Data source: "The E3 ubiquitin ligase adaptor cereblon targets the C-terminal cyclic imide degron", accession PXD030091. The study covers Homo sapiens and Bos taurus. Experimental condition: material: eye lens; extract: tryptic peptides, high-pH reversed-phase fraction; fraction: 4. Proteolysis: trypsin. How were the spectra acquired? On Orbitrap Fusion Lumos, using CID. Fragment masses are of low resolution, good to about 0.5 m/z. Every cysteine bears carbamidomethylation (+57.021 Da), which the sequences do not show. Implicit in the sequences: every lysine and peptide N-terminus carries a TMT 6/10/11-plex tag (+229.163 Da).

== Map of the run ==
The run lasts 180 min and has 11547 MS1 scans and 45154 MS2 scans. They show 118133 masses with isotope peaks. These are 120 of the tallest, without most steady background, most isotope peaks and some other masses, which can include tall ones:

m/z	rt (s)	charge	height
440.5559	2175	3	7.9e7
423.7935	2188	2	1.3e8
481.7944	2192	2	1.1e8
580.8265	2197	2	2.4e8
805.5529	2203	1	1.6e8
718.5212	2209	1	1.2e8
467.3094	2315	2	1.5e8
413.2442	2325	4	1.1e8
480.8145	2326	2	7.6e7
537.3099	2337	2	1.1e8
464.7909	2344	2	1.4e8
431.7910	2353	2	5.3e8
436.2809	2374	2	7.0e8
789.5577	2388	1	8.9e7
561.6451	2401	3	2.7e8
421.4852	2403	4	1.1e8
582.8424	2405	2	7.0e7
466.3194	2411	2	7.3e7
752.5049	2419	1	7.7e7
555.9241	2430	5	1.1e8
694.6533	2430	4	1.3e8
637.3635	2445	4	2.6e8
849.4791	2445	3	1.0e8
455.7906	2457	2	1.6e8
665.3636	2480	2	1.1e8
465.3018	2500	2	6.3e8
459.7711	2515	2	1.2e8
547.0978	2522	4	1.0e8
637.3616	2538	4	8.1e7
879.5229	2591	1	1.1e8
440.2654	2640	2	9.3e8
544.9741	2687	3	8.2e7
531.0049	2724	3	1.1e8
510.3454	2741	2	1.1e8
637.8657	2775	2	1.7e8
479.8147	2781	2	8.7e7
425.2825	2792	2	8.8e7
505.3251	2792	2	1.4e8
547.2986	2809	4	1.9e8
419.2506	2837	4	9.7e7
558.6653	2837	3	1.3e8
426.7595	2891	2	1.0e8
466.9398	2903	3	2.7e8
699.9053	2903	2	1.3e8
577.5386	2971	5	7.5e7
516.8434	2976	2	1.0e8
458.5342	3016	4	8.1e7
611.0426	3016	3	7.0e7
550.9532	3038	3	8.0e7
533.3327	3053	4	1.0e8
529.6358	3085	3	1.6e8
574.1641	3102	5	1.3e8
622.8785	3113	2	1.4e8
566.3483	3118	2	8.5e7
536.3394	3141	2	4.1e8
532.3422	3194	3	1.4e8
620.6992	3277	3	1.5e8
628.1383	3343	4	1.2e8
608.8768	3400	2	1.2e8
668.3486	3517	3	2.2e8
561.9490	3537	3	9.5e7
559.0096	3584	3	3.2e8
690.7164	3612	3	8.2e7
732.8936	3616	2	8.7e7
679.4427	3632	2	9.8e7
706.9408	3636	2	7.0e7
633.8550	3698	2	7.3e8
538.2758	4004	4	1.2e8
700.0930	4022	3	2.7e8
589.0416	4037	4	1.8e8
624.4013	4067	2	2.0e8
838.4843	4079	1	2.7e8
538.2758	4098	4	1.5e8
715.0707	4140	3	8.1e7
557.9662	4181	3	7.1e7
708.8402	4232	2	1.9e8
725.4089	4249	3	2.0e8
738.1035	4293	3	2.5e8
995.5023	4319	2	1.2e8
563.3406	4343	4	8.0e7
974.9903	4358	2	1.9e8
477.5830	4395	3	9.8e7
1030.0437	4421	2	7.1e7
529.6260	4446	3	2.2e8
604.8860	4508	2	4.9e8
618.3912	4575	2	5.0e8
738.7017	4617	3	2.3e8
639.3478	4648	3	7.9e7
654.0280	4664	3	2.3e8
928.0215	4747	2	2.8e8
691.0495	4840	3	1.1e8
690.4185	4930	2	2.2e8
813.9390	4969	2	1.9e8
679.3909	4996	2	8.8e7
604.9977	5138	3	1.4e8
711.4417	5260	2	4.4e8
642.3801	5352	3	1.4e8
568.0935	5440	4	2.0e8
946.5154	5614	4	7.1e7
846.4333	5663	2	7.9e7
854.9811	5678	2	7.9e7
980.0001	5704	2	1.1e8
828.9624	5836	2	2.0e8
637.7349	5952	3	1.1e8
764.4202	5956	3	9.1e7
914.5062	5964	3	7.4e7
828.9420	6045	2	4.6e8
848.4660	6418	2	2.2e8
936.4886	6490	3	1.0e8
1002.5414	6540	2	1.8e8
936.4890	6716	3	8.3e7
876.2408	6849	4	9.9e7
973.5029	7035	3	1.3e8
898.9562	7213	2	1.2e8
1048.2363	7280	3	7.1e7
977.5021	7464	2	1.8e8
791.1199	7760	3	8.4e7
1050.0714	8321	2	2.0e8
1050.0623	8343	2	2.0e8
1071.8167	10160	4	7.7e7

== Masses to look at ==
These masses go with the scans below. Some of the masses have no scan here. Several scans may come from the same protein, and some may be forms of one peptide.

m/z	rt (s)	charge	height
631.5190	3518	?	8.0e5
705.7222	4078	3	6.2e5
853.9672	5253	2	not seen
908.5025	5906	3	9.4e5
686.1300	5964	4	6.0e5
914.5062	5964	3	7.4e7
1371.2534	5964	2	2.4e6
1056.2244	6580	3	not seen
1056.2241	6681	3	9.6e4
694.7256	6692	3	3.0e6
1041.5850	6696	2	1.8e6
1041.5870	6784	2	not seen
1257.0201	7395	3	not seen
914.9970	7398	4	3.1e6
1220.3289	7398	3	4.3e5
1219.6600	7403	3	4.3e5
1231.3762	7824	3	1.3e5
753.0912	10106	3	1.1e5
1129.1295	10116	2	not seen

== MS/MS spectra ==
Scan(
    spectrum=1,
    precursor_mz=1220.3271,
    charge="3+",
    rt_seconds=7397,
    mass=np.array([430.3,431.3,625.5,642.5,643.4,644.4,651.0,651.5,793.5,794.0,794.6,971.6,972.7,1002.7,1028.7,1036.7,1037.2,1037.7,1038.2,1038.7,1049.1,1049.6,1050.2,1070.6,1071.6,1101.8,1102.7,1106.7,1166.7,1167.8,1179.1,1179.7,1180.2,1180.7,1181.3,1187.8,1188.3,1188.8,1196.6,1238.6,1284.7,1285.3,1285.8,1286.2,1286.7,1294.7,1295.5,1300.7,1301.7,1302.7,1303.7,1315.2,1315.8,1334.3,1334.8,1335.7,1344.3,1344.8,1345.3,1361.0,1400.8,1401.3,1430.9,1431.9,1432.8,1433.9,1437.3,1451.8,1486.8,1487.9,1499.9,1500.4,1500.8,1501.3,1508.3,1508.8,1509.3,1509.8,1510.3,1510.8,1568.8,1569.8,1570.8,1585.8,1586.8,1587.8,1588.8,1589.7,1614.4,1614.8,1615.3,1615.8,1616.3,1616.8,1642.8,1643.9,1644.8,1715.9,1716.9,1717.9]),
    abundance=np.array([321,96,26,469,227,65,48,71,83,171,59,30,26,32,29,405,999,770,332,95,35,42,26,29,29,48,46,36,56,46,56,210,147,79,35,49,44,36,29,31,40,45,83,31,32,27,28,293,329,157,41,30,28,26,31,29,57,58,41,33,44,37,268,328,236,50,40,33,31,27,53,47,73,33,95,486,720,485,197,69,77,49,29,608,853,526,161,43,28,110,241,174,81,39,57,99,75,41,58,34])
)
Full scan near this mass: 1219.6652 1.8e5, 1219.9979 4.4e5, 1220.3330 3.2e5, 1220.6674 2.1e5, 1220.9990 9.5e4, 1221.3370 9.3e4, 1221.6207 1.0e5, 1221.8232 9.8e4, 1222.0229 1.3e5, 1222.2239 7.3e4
Potential peptides:
#1 N(deam)RPTSITWDGLDPGKLYTLVLTDPDAPSR via the M+1 peak (confidence 80%)
Source protein: Phosphatidylethanolamine-binding protein 1 (PEBP1, P13696), if the peptide is right
Peaks accounted for: y4+ at 430.3; y6+ at 642.5; y9+ at 971.6; y10+ at 1070.6; y17++ at 1036.7; b9+ at 1301.7; b12+ at 1586.8; b12++ at 794.0; b15++ at 1049.6; b17++ at 1187.8; b20++ at 1344.3; b23++ at 1509.3; b25++ at 1615.3; y11-NH3+ at 1166.7; y13-NH3+ at 1430.9; b12-H2O+ at 1568.8; b19-H2O++ at 1285.8; y4+ iso1 at 431.3; y6+ iso1 at 643.4; y11-NH3+ iso1 at 1167.8; b9+ iso1 at 1302.7; b12+ iso1 at 1587.8

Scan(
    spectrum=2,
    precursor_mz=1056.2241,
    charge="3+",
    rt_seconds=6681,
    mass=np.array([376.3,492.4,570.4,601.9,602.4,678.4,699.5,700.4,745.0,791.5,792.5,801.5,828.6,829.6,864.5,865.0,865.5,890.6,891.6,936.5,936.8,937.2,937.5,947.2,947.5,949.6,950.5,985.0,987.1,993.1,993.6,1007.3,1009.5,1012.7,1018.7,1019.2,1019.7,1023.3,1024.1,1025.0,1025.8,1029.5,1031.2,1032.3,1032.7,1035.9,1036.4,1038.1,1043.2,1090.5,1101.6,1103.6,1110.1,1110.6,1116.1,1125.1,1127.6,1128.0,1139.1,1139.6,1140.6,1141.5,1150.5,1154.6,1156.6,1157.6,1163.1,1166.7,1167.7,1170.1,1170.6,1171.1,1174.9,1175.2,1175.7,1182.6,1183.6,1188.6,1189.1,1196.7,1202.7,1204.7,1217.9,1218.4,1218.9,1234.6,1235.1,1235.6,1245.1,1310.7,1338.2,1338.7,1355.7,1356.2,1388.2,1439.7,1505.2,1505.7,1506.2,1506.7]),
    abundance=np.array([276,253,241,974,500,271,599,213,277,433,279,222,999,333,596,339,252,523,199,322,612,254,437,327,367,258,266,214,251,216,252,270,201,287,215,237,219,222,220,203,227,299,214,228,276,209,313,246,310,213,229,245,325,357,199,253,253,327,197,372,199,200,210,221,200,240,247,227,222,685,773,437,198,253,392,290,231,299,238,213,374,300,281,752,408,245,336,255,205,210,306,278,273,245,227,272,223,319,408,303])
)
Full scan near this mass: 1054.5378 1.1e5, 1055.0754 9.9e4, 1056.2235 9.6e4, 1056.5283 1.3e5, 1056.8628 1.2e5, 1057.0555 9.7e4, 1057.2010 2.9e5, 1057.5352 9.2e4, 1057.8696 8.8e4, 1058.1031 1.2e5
Potential peptides:
#1 YVWLVYEQEGPLKCDEPILSNR (confidence 99%)
Source protein: Phosphatidylethanolamine-binding protein 1 (PEBP1, P13696)
Peaks accounted for: y3+ at 376.3; y5+ at 602.4; y6+ at 699.5; y7+ at 828.6; y9+ at 1103.6; y13++ at 864.5; y15++ at 993.1; y17++ at 1139.1; y18++ at 1188.6; y20++ at 1338.2; b2+ at 492.4; b3+ at 678.4; b4+ at 791.5; b5+ at 890.6; b7+ at 1182.6; b8+ at 1310.7; b13++ at 1032.7; b15++ at 1170.6; b16++ at 1235.1; b20++ or b9+ at 1439.7; y6+ iso1 at 700.4; b4+ iso1 at 792.5; y7+ iso1 at 829.6; b5+ iso1 at 891.6; b7+ iso1 at 1183.6

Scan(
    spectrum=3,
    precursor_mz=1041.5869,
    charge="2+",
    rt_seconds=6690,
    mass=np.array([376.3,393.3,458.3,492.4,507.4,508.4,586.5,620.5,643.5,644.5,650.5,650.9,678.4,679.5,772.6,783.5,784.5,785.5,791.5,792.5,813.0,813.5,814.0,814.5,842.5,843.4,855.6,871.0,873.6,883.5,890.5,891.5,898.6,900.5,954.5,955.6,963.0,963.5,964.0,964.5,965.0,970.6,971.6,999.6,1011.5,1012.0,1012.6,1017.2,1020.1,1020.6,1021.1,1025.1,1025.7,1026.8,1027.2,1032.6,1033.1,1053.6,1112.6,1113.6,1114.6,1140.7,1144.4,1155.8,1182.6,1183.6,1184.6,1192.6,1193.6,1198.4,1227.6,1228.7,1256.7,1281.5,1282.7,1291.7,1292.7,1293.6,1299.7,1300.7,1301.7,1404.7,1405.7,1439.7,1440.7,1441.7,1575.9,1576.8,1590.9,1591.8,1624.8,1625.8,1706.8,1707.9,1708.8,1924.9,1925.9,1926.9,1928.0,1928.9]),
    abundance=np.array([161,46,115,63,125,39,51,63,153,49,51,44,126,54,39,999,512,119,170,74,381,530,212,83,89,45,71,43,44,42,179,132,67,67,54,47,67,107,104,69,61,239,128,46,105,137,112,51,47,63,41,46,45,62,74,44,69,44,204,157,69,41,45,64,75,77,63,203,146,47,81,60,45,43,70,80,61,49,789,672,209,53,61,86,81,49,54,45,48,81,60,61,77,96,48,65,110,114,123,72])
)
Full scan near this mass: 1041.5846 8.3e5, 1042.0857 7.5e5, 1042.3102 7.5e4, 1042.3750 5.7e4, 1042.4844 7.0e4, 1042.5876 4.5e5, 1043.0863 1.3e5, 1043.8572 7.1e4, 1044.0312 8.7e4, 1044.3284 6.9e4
Compared with scan 2, the neutral mass is about 1084.49 Da lighter. The peaks in common include scan 2's b2+, b3+, b4+, b5+ and b7+.
Potential peptides:
#1 YVWLVYEQEGPLK (confidence 99%)
Source protein: Phosphatidylethanolamine-binding protein 1 (PEBP1, P13696)
Peaks accounted for: y1+ at 376.3; y3+ at 586.5; y4+ at 643.5; y5+ at 772.6; y6+ at 900.5; y8+ at 1192.6; y9+ at 1291.7; y10+ at 1404.7; y11+ at 1590.9; b1+ at 393.3; b2+ at 492.4; b3+ at 678.4; b4+ at 791.5; b5+ at 890.5; b6+ at 1053.6; b7+ at 1182.6; b9+ at 1439.7; b12+ at 1706.8; y6-NH3+ at 883.5; y7-H2O+ at 1011.5; y7-NH3+ at 1012.6; b5-NH3+ at 873.6; b11-H2O+ at 1575.9; a3+ at 650.5; a6+ at 1025.7; a8+ at 1282.7; p-H2O++ at 1032.6; y4+ iso1 at 644.5; b3+ iso1 at 679.5; b4+ iso1 at 792.5; y8+ iso1 at 1193.6; b9+ iso1 at 1440.7; b12+ iso1 at 1707.9

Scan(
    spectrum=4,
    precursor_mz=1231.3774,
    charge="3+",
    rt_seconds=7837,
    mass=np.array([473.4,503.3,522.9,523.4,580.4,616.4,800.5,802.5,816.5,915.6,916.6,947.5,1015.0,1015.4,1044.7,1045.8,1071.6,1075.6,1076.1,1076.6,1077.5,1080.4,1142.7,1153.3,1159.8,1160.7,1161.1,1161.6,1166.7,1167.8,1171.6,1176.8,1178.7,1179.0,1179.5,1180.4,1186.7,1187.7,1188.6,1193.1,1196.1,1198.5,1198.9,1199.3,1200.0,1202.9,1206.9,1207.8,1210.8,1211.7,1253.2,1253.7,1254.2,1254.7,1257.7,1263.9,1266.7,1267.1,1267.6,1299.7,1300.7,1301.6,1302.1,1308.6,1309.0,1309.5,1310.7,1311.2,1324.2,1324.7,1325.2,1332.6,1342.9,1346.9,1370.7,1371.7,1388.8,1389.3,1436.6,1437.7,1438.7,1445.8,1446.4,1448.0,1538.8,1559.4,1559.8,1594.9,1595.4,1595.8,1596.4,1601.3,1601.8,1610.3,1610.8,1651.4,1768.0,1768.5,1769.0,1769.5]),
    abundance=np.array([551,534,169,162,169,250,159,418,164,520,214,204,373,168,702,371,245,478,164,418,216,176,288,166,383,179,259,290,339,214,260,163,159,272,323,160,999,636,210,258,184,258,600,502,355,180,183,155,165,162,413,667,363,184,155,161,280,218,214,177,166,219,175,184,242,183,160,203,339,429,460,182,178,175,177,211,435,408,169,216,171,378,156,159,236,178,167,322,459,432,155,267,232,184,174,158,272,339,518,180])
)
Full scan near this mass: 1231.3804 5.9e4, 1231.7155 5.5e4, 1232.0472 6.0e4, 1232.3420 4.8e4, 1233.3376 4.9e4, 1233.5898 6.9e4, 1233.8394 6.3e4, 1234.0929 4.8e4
Potential peptides:
#1 GTDLWLGVDALGLNIYEKDDKLTPK via the M+1 peak (confidence 75%)
#2 GTDLWLGVDALGLN(deam)IYEKDDKLTPK (confidence 25%)
Source protein: Ezrin (EZR, P31976)
Fragments explained for the leading candidate: y2+ at 473.4; y5+ at 1044.7; y5++ at 522.9; y6+ at 1159.8; y6++ at 580.4; y12++ at 1076.1; y14++ at 1161.1; y16++ at 1253.7; y19++ at 1388.8; y20++ at 1445.8; y22++ at 1595.4; b3+ at 503.3; b4+ at 616.4; b5+ at 802.5; b6+ at 915.6; b8+ at 1071.6; b9+ at 1186.7; b10+ at 1257.7; b11+ at 1370.7; b15+ at 1768.0; b19++ at 1266.7; b20++ at 1324.7; b22++ at 1559.4; b6+ iso1 at 916.6; y5+ iso1 at 1045.8; y6+ iso1 at 1160.7; b9+ iso1 at 1187.7

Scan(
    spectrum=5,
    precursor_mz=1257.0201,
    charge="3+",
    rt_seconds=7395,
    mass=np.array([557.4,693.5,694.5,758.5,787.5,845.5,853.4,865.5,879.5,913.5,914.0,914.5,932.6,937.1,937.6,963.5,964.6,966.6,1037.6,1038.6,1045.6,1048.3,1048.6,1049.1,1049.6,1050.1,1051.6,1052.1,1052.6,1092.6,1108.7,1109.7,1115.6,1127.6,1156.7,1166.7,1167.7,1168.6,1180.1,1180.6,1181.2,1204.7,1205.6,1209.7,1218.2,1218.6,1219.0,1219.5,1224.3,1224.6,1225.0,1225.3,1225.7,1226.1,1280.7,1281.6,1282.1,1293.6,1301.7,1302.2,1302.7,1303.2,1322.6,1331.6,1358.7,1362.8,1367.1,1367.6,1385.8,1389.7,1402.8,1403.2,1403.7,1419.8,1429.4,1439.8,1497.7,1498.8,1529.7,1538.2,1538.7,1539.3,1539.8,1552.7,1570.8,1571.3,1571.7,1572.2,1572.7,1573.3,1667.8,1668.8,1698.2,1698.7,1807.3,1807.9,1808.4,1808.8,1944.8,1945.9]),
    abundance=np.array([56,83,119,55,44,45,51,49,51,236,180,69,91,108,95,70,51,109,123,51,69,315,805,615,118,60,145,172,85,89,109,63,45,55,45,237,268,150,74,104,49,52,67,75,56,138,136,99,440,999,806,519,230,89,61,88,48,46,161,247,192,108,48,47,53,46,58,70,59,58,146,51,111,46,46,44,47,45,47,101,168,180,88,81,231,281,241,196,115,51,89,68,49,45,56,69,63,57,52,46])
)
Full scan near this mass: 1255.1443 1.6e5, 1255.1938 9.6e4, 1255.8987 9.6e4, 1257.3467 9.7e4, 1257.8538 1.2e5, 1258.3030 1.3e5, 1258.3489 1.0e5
Potential peptides:
#1 IITHPNFN(deam)GNTLDNDIMLIKLSSPATLNSR (confidence 85%)
#2 IITHPN(deam)FNGNTLDNDIMLIKLSSPATLNSR (confidence 5%)
Source protein: Trypsin (P00761, Sus scrofa), a common contaminant
Fragments explained for the leading candidate: y8+ at 845.5; y9+ at 932.6; y10+ at 1045.6; y11+ at 1402.8; y15++ at 937.1; y17++ at 1051.6; y22++ at 1301.7; y26++ at 1538.7; b3+ at 557.4; b4+ at 694.5; b8+ at 1167.7; b9+ at 1224.6; b11+ at 1439.8; b12+ at 1552.7; b13+ at 1667.8; b18++ at 1127.6; b20++ at 1362.8; y11-NH3+ at 1385.8; y19-H2O++ at 1156.7; b8+ iso1 at 1168.6; b13+ iso1 at 1668.8

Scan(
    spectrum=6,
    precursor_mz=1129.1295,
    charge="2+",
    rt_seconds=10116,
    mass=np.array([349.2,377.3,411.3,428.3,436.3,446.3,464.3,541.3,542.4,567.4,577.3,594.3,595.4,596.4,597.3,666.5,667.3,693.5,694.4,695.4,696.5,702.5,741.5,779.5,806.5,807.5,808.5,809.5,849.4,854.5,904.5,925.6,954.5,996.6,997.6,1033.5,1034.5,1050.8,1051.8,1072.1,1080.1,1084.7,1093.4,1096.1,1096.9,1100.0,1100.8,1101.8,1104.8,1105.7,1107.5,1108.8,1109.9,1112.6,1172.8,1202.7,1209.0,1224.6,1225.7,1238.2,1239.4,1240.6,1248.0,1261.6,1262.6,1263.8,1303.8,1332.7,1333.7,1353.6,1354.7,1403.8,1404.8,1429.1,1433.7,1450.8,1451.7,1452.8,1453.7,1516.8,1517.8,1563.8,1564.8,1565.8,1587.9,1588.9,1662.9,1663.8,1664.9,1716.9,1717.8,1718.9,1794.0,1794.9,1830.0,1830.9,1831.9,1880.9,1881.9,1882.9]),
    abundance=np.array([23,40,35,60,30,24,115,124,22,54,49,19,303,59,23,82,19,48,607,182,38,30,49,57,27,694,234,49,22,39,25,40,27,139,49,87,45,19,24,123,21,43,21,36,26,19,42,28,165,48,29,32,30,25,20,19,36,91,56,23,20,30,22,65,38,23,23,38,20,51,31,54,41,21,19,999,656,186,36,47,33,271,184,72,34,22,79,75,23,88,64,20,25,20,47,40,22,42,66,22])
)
Potential peptides:
#1 FSMVLPEVEAALAEIPGVR (confidence 99%)
Source protein: Isochorismatase domain-containing protein 1 (ISOC1, A6QLY4)
Peaks accounted for: y4+ at 428.3; y5+ at 541.3; y7+ at 741.5; y8+ at 854.5; y9+ at 925.6; y10+ at 996.6; y12+ at 1224.6; y14+ at 1450.8; y15+ at 1563.8; y16+ at 1662.9; y17+ at 1794.0; y18+ at 1880.9; b1+ at 377.3; b2+ at 464.3; b3+ at 595.4; b4+ at 694.4; b5+ at 807.5; b6+ at 904.5; b7+ at 1033.5; b9+ at 1261.6; b10+ at 1332.7; b11+ at 1403.8; b12+ at 1516.8; b13+ at 1587.9; b14+ at 1716.9; b15+ at 1830.0; y4-NH3+ at 411.3; y11-H2O+ at 1107.5; y14-NH3+ at 1433.7; b2-H2O+ at 446.3; b3-H2O+ at 577.3; a1+ at 349.2; a2+ at 436.3; a3+ at 567.4; a4+ at 666.5; a5+ at 779.5; y5+ iso1 at 542.4; b3+ iso1 at 596.4; b4+ iso1 at 695.4; b5+ iso1 at 808.5; y10+ iso1 at 997.6; b7+ iso1 at 1034.5; y12+ iso1 at 1225.7; b9+ iso1 at 1262.6; b10+ iso1 at 1333.7; b11+ iso1 at 1404.8; y14+ iso1 at 1451.7; b12+ iso1 at 1517.8; y15+ iso1 at 1564.8; b13+ iso1 at 1588.9; y16+ iso1 at 1663.8; b14+ iso1 at 1717.8; y17+ iso1 at 1794.9; b15+ iso1 at 1830.9

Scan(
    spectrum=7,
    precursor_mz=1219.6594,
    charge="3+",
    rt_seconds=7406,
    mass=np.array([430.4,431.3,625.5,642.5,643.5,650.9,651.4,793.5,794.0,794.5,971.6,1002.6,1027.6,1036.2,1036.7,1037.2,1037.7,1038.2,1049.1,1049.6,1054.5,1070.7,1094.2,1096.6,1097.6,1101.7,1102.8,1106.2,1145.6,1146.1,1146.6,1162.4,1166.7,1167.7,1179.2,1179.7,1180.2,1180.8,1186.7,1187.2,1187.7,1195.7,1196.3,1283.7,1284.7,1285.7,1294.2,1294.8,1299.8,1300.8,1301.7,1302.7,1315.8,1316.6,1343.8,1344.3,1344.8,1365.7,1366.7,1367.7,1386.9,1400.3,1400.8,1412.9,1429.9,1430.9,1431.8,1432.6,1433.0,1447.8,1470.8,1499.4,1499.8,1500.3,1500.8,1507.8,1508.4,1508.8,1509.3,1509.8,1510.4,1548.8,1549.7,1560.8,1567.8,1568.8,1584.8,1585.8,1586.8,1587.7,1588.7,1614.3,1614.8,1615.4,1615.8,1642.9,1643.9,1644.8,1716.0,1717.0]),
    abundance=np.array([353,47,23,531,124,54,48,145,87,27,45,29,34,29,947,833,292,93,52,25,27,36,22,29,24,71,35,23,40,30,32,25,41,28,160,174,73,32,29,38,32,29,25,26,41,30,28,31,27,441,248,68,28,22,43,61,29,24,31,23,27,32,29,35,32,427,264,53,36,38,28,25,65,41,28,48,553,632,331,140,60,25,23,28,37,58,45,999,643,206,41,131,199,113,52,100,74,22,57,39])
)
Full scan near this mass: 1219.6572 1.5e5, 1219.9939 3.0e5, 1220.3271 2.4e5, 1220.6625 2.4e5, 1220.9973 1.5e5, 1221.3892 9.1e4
Potential peptides:
#1 NRPTSITWDGLDPGKLYTLVLTDPDAPSR (confidence 90%)
Source protein: Phosphatidylethanolamine-binding protein 1 (PEBP1, P13696)
Peaks accounted for: y4+ at 430.4; y6+ at 642.5; y9+ at 971.6; y10+ at 1070.7; y12+ at 1284.7; y13+ at 1447.8; y14+ at 1560.8; y17++ at 1036.7; y18++ at 1094.2; y20++ at 1179.2; b9+ at 1300.8; b11+ at 1470.8; b12+ at 1585.8; b12++ at 793.5; b17++ at 1187.2; b23++ at 1508.4; b25++ at 1614.8; y11-NH3+ at 1166.7; y13-H2O+ at 1429.9; y13-NH3+ at 1430.9; y4+ iso1 at 431.3; y6+ iso1 at 643.5; y12+ iso1 at 1285.7; b9+ iso1 at 1301.7; y13-NH3+ iso1 at 1431.8; b12+ iso1 at 1586.8

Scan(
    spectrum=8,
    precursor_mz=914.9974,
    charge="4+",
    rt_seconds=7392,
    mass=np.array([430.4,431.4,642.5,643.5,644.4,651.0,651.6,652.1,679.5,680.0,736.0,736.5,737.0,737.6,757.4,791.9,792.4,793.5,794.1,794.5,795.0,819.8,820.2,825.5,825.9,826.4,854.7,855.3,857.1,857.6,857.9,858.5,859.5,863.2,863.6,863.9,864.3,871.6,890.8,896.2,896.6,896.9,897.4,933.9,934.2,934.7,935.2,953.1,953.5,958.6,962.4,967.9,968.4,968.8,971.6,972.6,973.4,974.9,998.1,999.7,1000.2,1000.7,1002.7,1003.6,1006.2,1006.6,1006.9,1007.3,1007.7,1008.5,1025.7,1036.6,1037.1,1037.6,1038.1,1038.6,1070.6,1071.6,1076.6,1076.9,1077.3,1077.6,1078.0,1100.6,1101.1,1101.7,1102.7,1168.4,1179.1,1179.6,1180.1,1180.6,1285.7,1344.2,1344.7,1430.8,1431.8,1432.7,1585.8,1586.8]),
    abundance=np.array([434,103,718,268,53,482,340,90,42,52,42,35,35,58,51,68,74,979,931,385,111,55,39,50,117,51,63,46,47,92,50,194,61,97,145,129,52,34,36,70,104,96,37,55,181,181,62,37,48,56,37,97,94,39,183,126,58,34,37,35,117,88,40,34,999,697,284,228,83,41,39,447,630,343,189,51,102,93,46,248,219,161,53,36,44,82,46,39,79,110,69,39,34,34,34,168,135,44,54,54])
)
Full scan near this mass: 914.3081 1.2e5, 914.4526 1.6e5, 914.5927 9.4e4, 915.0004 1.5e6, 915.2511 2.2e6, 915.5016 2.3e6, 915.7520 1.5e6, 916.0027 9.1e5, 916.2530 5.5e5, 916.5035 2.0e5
The same neutral mass as scan 7, at another charge and at about the same time. Recurring here: scan 7's b12+, b12++, y4+, y6+, y9+, y10+, y17++ and y20++.
Potential peptides:
#1 NRPTSITWDGLDPGKLYTLVLTDPDAPSR (confidence 99%)
Source protein: Phosphatidylethanolamine-binding protein 1 (PEBP1, P13696)
Peaks accounted for: y4+ at 430.4; y6+ at 642.5; y7+ at 757.4; y8+ at 858.5; y9+ at 971.6; y10+ at 1070.6; y17++ at 1036.6; y20++ at 1179.6; b7+ at 999.7; b9++ at 651.0; b12+ at 1585.8; b12++ at 793.5; b18+++ at 825.9; b19+++ at 863.6; b20+++ at 896.6; b21+++ at 934.2; b22+++ at 967.9; b23+++ at 1006.2; b25+++ at 1076.9; y9-H2O+ at 953.5; y13-NH3+ at 1430.8; y4+ iso1 at 431.4; y6+ iso1 at 643.5; y8+ iso1 at 859.5; y9+ iso1 at 972.6; y13-NH3+ iso1 at 1431.8; b12+ iso1 at 1586.8

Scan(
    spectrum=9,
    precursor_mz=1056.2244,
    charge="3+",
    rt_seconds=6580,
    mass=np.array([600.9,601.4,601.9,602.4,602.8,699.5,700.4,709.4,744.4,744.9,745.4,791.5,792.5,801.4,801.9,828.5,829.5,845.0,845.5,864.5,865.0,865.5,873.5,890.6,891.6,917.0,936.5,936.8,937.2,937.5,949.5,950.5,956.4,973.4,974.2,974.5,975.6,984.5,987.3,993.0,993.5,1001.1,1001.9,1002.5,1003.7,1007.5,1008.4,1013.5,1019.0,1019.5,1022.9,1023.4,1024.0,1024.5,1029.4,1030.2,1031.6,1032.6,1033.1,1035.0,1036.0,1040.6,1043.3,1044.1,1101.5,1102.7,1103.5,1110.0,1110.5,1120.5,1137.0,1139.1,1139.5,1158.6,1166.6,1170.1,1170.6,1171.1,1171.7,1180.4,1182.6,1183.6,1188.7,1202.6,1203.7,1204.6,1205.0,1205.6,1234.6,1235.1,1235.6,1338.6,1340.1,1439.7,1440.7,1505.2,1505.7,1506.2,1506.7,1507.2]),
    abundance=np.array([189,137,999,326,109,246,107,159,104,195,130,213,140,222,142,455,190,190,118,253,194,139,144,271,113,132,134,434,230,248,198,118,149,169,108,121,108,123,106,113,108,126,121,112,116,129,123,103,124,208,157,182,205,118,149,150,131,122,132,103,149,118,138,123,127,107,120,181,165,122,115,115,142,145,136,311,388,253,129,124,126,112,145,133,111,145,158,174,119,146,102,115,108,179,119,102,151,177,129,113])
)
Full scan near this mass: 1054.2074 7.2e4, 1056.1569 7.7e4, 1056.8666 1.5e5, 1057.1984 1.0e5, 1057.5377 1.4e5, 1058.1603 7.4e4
The same precursor as scan 2, but 2 min earlier. Recurring here: scan 2's y5+, y6+, y7+, y9+, y13++, y15++, y17++ and y18++.
Potential peptides:
#1 YVWLVYEQEGPLKCDEPILSNR (confidence 90%)
Source protein: Phosphatidylethanolamine-binding protein 1 (PEBP1, P13696)
Peaks accounted for: y5+ at 602.4; y6+ at 699.5; y7+ at 828.5; y9+ at 1103.5; y13++ at 864.5; y15++ at 993.0; y17++ at 1139.1; y18++ at 1188.7; b4+ at 791.5; b5+ at 890.6; b7+ at 1182.6; b15++ at 1170.6; b9+ or b20++ at 1439.7; y6+ iso1 at 700.4; b4+ iso1 at 792.5; y7+ iso1 at 829.5; b5+ iso1 at 891.6; b7+ iso1 at 1183.6

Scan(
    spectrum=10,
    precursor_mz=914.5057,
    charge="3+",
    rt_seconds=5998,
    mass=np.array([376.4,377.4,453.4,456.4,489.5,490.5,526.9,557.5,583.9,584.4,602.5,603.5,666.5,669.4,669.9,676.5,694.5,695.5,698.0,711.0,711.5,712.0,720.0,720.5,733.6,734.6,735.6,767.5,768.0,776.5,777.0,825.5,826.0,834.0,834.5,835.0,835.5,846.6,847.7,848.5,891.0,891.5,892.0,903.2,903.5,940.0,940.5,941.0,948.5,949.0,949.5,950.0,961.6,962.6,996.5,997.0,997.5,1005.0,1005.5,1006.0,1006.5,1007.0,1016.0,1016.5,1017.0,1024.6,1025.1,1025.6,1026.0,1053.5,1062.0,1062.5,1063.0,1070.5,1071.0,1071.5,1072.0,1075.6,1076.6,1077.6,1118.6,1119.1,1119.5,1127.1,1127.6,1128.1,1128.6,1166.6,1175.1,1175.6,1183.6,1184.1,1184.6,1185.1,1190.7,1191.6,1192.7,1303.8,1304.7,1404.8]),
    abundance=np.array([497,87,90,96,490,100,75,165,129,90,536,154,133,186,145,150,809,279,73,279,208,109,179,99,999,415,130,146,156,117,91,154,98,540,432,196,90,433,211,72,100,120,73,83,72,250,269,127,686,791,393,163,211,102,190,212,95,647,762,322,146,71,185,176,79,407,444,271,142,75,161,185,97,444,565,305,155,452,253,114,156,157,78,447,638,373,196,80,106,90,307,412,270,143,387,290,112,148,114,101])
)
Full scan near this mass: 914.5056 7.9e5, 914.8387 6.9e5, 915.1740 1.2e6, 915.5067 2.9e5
Relative to scan 5, this peptide measures about 1027.54 Da lighter. The peaks in common include scan 5's b3+, b4+ and b18++. Moved by the same mass, divided by the ion's charge: scan 5's y26++ to 1024.6 (y16++ here).
Potential peptides:
#1 IITHPNFNGNTLDNDIMLIK (confidence 99%)
Source protein: Trypsin (P00761, Sus scrofa), a common contaminant
Peaks accounted for: y1+ at 376.4; y2+ at 489.5; y3+ at 602.5; y4+ at 733.6; y5+ at 846.6; y6+ at 961.6; y7+ at 1075.6; y8+ at 1190.7; y9+ at 1303.8; y16++ at 1024.6; b2+ at 456.4; b3+ at 557.5; b4+ at 694.5; b6++ at 453.4; b7++ at 526.9; b8++ at 583.9; b10++ at 669.4; b11++ at 720.0; b12++ at 776.5; b13++ at 834.0; b14++ at 891.0; b15++ at 948.5; b16++ at 1005.0; b17++ at 1071.0; b18++ at 1127.6; b19++ at 1184.1; b4-H2O+ at 676.5; b11-H2O++ at 711.0; a4+ at 666.5; y1+ iso1 at 377.4; y2+ iso1 at 490.5; y3+ iso1 at 603.5; b4+ iso1 at 695.5; y4+ iso1 at 734.6; y5+ iso1 at 847.7; y6+ iso1 at 962.6; y7+ iso1 at 1076.6; y8+ iso1 at 1191.6; y9+ iso1 at 1304.7

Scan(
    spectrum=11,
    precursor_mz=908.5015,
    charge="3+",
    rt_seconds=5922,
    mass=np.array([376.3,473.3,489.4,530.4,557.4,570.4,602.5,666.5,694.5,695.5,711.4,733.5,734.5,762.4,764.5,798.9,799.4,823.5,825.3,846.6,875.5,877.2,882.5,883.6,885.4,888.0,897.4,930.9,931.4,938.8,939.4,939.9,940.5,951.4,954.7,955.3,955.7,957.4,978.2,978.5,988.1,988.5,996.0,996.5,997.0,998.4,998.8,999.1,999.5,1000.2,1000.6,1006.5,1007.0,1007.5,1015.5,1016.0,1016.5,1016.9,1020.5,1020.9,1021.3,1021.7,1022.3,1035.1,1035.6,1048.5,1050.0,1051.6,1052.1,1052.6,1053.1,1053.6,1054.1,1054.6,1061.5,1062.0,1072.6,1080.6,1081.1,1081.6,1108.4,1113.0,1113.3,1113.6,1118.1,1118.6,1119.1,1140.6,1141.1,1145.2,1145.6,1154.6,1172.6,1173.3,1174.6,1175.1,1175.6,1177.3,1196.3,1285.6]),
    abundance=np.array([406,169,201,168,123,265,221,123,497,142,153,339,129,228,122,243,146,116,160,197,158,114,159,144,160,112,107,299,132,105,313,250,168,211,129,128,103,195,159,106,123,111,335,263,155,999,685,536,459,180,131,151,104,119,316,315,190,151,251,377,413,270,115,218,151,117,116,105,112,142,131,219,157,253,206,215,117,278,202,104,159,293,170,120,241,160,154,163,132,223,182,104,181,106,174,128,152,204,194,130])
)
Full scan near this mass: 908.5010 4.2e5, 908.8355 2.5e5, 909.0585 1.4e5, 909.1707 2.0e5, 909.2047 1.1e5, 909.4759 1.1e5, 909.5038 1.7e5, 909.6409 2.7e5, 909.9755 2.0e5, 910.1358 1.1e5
Compared with scan 10, this peptide measures about 18.01 Da lighter. Shared peaks include scan 10's b3+, b4+, y1+, y2+, y3+, y4+ and y5+. Moved by the same mass, divided by the ion's charge: that scan's b13++ to 825.3, b15++ to 939.4, b16++ to 996.0, b18++ to 1118.1, y8+ to 1172.6.
Potential peptides:
#1 IITHPNFNGNTLD(-h2o)NDIMLIK (confidence 60%)
#2 IITHPNFNGNTLDND(-h2o)IMLIK (confidence 25%)
Source protein: Trypsin (P00761, Sus scrofa), a common contaminant
Fragments explained for the leading candidate: y1+ at 376.3; y2+ at 489.4; y3+ at 602.5; y4+ at 733.5; y5+ at 846.6; y8+ at 1172.6; y9+ at 1285.6; y16++ at 1015.5; b3+ at 557.4; b4+ at 694.5; b13++ at 825.3; b15++ at 939.4; b16++ at 996.0; b17++ at 1061.5; b18++ at 1118.1; b19++ at 1174.6; b7+ or b17-H2O++ at 1052.6; b4+ iso1 at 695.5; y4+ iso1 at 734.5

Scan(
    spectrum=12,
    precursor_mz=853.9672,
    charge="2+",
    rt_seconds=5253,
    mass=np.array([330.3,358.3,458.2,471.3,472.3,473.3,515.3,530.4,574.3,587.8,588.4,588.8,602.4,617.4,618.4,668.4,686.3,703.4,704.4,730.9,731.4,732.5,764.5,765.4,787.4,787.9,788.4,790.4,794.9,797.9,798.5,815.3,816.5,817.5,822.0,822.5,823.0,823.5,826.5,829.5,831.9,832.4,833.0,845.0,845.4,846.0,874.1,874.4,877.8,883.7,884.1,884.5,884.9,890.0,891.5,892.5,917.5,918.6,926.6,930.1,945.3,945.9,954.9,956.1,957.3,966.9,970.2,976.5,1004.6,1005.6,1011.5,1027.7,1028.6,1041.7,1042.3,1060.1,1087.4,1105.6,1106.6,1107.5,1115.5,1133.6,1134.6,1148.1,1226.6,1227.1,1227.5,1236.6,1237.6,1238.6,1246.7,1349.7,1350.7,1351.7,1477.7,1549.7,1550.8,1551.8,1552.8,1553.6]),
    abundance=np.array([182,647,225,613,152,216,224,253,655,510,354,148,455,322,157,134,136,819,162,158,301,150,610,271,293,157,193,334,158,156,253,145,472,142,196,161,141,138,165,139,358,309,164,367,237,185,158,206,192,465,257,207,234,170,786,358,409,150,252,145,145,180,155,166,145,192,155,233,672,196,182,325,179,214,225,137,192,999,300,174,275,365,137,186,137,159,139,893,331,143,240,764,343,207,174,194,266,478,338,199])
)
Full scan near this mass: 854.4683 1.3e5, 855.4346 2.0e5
Potential peptides:
#1 QLMTLTSELSQAR (confidence 99%)
Source protein: Ezrin (EZR, P31976)
Peaks accounted for: y7+ at 790.4; y8+ at 891.5; y9+ at 1004.6; y10+ at 1105.6; y11+ at 1236.6; y12+ at 1349.7; b1+ at 358.3; b2+ at 471.3; b3+ at 602.4; b5+ at 816.5; b6+ at 917.5; b8+ at 1133.6; b9+ at 1246.7; y8-NH3+ at 874.4; b5-H2O+ at 798.5; b8-H2O+ at 1115.5; a1+ at 330.3; a7+ at 976.5; y5+ or a3+ at 574.3; b4+ or y6+ at 703.4; p-H2O++ at 845.0; b2+ iso1 at 472.3; b5+ iso1 at 817.5; y8+ iso1 at 892.5; b6+ iso1 at 918.6; y9+ iso1 at 1005.6; y10+ iso1 at 1106.6; b8+ iso1 at 1134.6; y11+ iso1 at 1237.6; y12+ iso1 at 1350.7

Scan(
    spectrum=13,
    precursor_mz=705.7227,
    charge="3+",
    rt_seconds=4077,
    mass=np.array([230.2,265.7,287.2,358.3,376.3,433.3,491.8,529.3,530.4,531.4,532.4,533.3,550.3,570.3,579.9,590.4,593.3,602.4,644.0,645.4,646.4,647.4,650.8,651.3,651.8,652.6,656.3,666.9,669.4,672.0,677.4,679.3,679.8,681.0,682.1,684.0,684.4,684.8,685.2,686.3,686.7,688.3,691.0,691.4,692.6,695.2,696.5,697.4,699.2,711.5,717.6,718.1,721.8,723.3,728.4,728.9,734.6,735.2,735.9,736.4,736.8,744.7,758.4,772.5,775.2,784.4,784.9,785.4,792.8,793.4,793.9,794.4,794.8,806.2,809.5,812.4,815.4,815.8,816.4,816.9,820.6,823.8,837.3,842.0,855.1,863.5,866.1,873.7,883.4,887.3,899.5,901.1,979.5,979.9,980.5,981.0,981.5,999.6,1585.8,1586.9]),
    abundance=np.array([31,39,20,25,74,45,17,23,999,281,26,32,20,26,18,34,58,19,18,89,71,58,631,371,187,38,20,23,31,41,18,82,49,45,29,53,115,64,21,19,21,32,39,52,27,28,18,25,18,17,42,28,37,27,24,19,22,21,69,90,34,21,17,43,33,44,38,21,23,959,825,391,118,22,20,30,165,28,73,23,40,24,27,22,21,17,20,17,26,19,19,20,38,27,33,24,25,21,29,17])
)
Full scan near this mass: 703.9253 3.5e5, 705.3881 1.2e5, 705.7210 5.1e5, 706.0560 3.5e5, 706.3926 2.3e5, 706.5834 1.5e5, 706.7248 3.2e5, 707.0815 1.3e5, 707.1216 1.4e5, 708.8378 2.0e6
Against scan 7, this peptide measures about 1541.81 Da lighter. The peaks in common include scan 7's b12+ and b12++. Shifted by that mass, divided by the ion's charge: that scan's y17++ to 265.7 (y3++ here).
Potential peptides:
#1 NRPTSITWDGLDPGK (confidence 99%)
Source protein: Phosphatidylethanolamine-binding protein 1 (PEBP1, P13696)
Peaks accounted for: y1+ at 376.3; y2+ at 433.3; y3+ at 530.4; y3++ at 265.7; y4+ at 645.4; y6+ at 815.4; b7+ at 999.6; b8++ at 593.3; b9++ at 650.8; b10++ at 679.3; b11++ at 735.9; b12+ at 1585.8; b12++ at 793.4; b13++ at 842.0; y3+ iso1 at 531.4; b12+ iso1 at 1586.9

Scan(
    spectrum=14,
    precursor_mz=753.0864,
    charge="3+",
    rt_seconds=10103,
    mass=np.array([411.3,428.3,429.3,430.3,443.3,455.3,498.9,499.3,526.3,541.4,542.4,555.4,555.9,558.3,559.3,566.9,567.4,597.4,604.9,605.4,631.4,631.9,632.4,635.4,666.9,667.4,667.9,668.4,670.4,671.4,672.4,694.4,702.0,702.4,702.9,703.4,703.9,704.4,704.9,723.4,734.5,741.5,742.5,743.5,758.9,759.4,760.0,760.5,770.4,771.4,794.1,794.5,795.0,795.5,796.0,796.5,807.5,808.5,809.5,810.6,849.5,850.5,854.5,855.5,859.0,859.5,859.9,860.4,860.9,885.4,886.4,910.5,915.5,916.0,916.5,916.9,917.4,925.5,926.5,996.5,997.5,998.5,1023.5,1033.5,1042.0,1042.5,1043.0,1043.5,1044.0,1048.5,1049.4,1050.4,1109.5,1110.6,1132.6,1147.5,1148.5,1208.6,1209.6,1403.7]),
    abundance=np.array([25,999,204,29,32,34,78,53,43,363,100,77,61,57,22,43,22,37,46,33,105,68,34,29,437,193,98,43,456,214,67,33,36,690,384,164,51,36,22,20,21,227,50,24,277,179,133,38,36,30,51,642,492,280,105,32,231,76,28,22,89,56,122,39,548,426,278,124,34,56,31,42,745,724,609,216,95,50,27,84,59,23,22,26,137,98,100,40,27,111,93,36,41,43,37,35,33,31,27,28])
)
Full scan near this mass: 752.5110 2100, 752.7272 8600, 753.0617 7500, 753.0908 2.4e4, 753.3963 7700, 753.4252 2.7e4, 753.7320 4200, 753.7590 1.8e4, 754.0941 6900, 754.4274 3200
Same neutral mass as scan 6, in a different charge state and at about the same time. Shared peaks include that scan's b5+, b7+, y4+, y5+, y7+, y8+, y9+ and y10+.
Potential peptides:
#1 FSMVLPEVEAALAEIPGVR (confidence 99%)
Source protein: Isochorismatase domain-containing protein 1 (ISOC1, A6QLY4)
Peaks accounted for: y4+ at 428.3; y5+ at 541.4; y6+ at 670.4; y7+ at 741.5; y8+ at 854.5; y9+ at 925.5; y10+ at 996.5; y10++ at 498.9; b4+ at 694.4; b5+ at 807.5; b7+ at 1033.5; b8+ at 1132.6; b9++ at 631.4; b10++ at 666.9; b11++ at 702.4; b12++ at 758.9; b13++ at 794.5; b14++ at 859.0; b15++ at 915.5; b18++ at 1042.0; y7-H2O+ at 723.4; y4+ iso1 at 429.3; y5+ iso1 at 542.4; y6+ iso1 at 671.4; y7+ iso1 at 742.5; b5+ iso1 at 808.5; y8+ iso1 at 855.5; y9+ iso1 at 926.5; y10+ iso1 at 997.5

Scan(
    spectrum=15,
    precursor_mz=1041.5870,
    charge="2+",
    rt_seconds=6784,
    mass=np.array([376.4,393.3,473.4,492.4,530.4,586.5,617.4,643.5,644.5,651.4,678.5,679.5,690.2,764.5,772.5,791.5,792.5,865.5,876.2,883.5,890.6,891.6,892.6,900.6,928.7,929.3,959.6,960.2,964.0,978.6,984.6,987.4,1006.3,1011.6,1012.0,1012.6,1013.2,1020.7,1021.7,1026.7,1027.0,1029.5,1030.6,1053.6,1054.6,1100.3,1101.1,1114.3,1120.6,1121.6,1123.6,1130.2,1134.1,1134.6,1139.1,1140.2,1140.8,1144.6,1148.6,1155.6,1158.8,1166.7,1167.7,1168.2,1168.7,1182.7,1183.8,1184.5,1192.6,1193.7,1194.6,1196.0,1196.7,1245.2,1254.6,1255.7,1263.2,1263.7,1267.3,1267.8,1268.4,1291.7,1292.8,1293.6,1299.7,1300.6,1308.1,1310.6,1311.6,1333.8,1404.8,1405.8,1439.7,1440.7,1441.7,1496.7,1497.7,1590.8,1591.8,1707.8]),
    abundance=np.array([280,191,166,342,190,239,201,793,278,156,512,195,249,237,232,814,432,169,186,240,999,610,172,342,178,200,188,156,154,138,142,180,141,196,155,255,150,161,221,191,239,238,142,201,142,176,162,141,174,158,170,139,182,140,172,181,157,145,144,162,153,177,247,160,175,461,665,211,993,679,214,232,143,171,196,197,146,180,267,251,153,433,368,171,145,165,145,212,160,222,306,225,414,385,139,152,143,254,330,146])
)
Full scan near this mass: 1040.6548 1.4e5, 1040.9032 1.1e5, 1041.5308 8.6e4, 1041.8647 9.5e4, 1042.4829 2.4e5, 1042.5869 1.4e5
Same precursor as scan 3, but 2 min later. Shared peaks include that scan's y3+, y4+, y5+, y6+, y8+, y9+, y10+ and y11+.
Potential peptides:
#1 YVWLVYEQEGPLK (confidence 99%)
Source protein: Phosphatidylethanolamine-binding protein 1 (PEBP1, P13696)
Peaks accounted for: y1+ at 376.4; y3+ at 586.5; y4+ at 643.5; y5+ at 772.5; y6+ at 900.6; y7+ at 1029.5; y8+ at 1192.6; y9+ at 1291.7; y10+ at 1404.8; y11+ at 1590.8; b1+ at 393.3; b2+ at 492.4; b3+ at 678.5; b4+ at 791.5; b5+ at 890.6; b6+ at 1053.6; b7+ at 1182.7; b9+ at 1439.7; b10+ at 1496.7; y6-NH3+ at 883.5; y7-H2O+ at 1011.6; y4+ iso1 at 644.5; b3+ iso1 at 679.5; b4+ iso1 at 792.5; b5+ iso1 at 891.6; y7+ iso1 at 1030.6; b6+ iso1 at 1054.6; y8+ iso1 at 1193.7; y9+ iso1 at 1292.8; y10+ iso1 at 1405.8; b9+ iso1 at 1440.7; b10+ iso1 at 1497.7

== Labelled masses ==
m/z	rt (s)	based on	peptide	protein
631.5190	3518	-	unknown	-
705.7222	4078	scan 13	NRPTSITWDGLDPGK	PEBP1
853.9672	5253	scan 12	QLMTLTSELSQAR	EZR
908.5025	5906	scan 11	IITHPNFNGNTLD(-h2o)NDIMLIK (site uncertain)	Trypsin (P00761) of Sus scrofa, a contaminant
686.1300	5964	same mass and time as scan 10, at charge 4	IITHPNFNGNTLDNDIMLIK	Trypsin (P00761) of Sus scrofa, a contaminant
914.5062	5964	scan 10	IITHPNFNGNTLDNDIMLIK	Trypsin (P00761) of Sus scrofa, a contaminant
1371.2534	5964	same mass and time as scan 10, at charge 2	IITHPNFNGNTLDNDIMLIK	Trypsin (P00761) of Sus scrofa, a contaminant
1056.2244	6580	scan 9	YVWLVYEQEGPLKCDEPILSNR	PEBP1
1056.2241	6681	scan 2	YVWLVYEQEGPLKCDEPILSNR	PEBP1
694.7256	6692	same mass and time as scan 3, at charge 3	YVWLVYEQEGPLK	PEBP1
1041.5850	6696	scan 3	YVWLVYEQEGPLK	PEBP1
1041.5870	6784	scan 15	YVWLVYEQEGPLK	PEBP1
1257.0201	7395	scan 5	IITHPNFN(deam)GNTLDNDIMLIKLSSPATLNSR (site uncertain)	Trypsin (P00761) of Sus scrofa, a contaminant
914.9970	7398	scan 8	NRPTSITWDGLDPGKLYTLVLTDPDAPSR	PEBP1
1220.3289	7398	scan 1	N(deam)RPTSITWDGLDPGKLYTLVLTDPDAPSR via the M+1 peak (uncertain)	PEBP1, if the peptide is right
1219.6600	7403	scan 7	NRPTSITWDGLDPGKLYTLVLTDPDAPSR	PEBP1
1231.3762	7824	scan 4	GTDLWLGVDALGLNIYEKDDKLTPK via the M+1 peak (uncertain)	EZR
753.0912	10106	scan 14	FSMVLPEVEAALAEIPGVR	ISOC1
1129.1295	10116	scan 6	FSMVLPEVEAALAEIPGVR	ISOC1

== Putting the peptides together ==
- Scans 2, 3, 7, 8, 9, 13 and 15: 4 peptides of Phosphatidylethanolamine-binding protein 1 (PEBP1, P13696). These scans cover residues 48-76 and 120-141 of its 187 residues. Scan 1 may belong here too.
- Scans 4 and 12: 2 peptides of Ezrin (EZR, P31976). These scans cover residues 213-237 and 525-537 of its 581 residues.
- Scans 5, 10 and 11: 2 peptides of Trypsin (P00761, Sus scrofa), a common contaminant. These scans cover residues 78-107 of its 231 residues.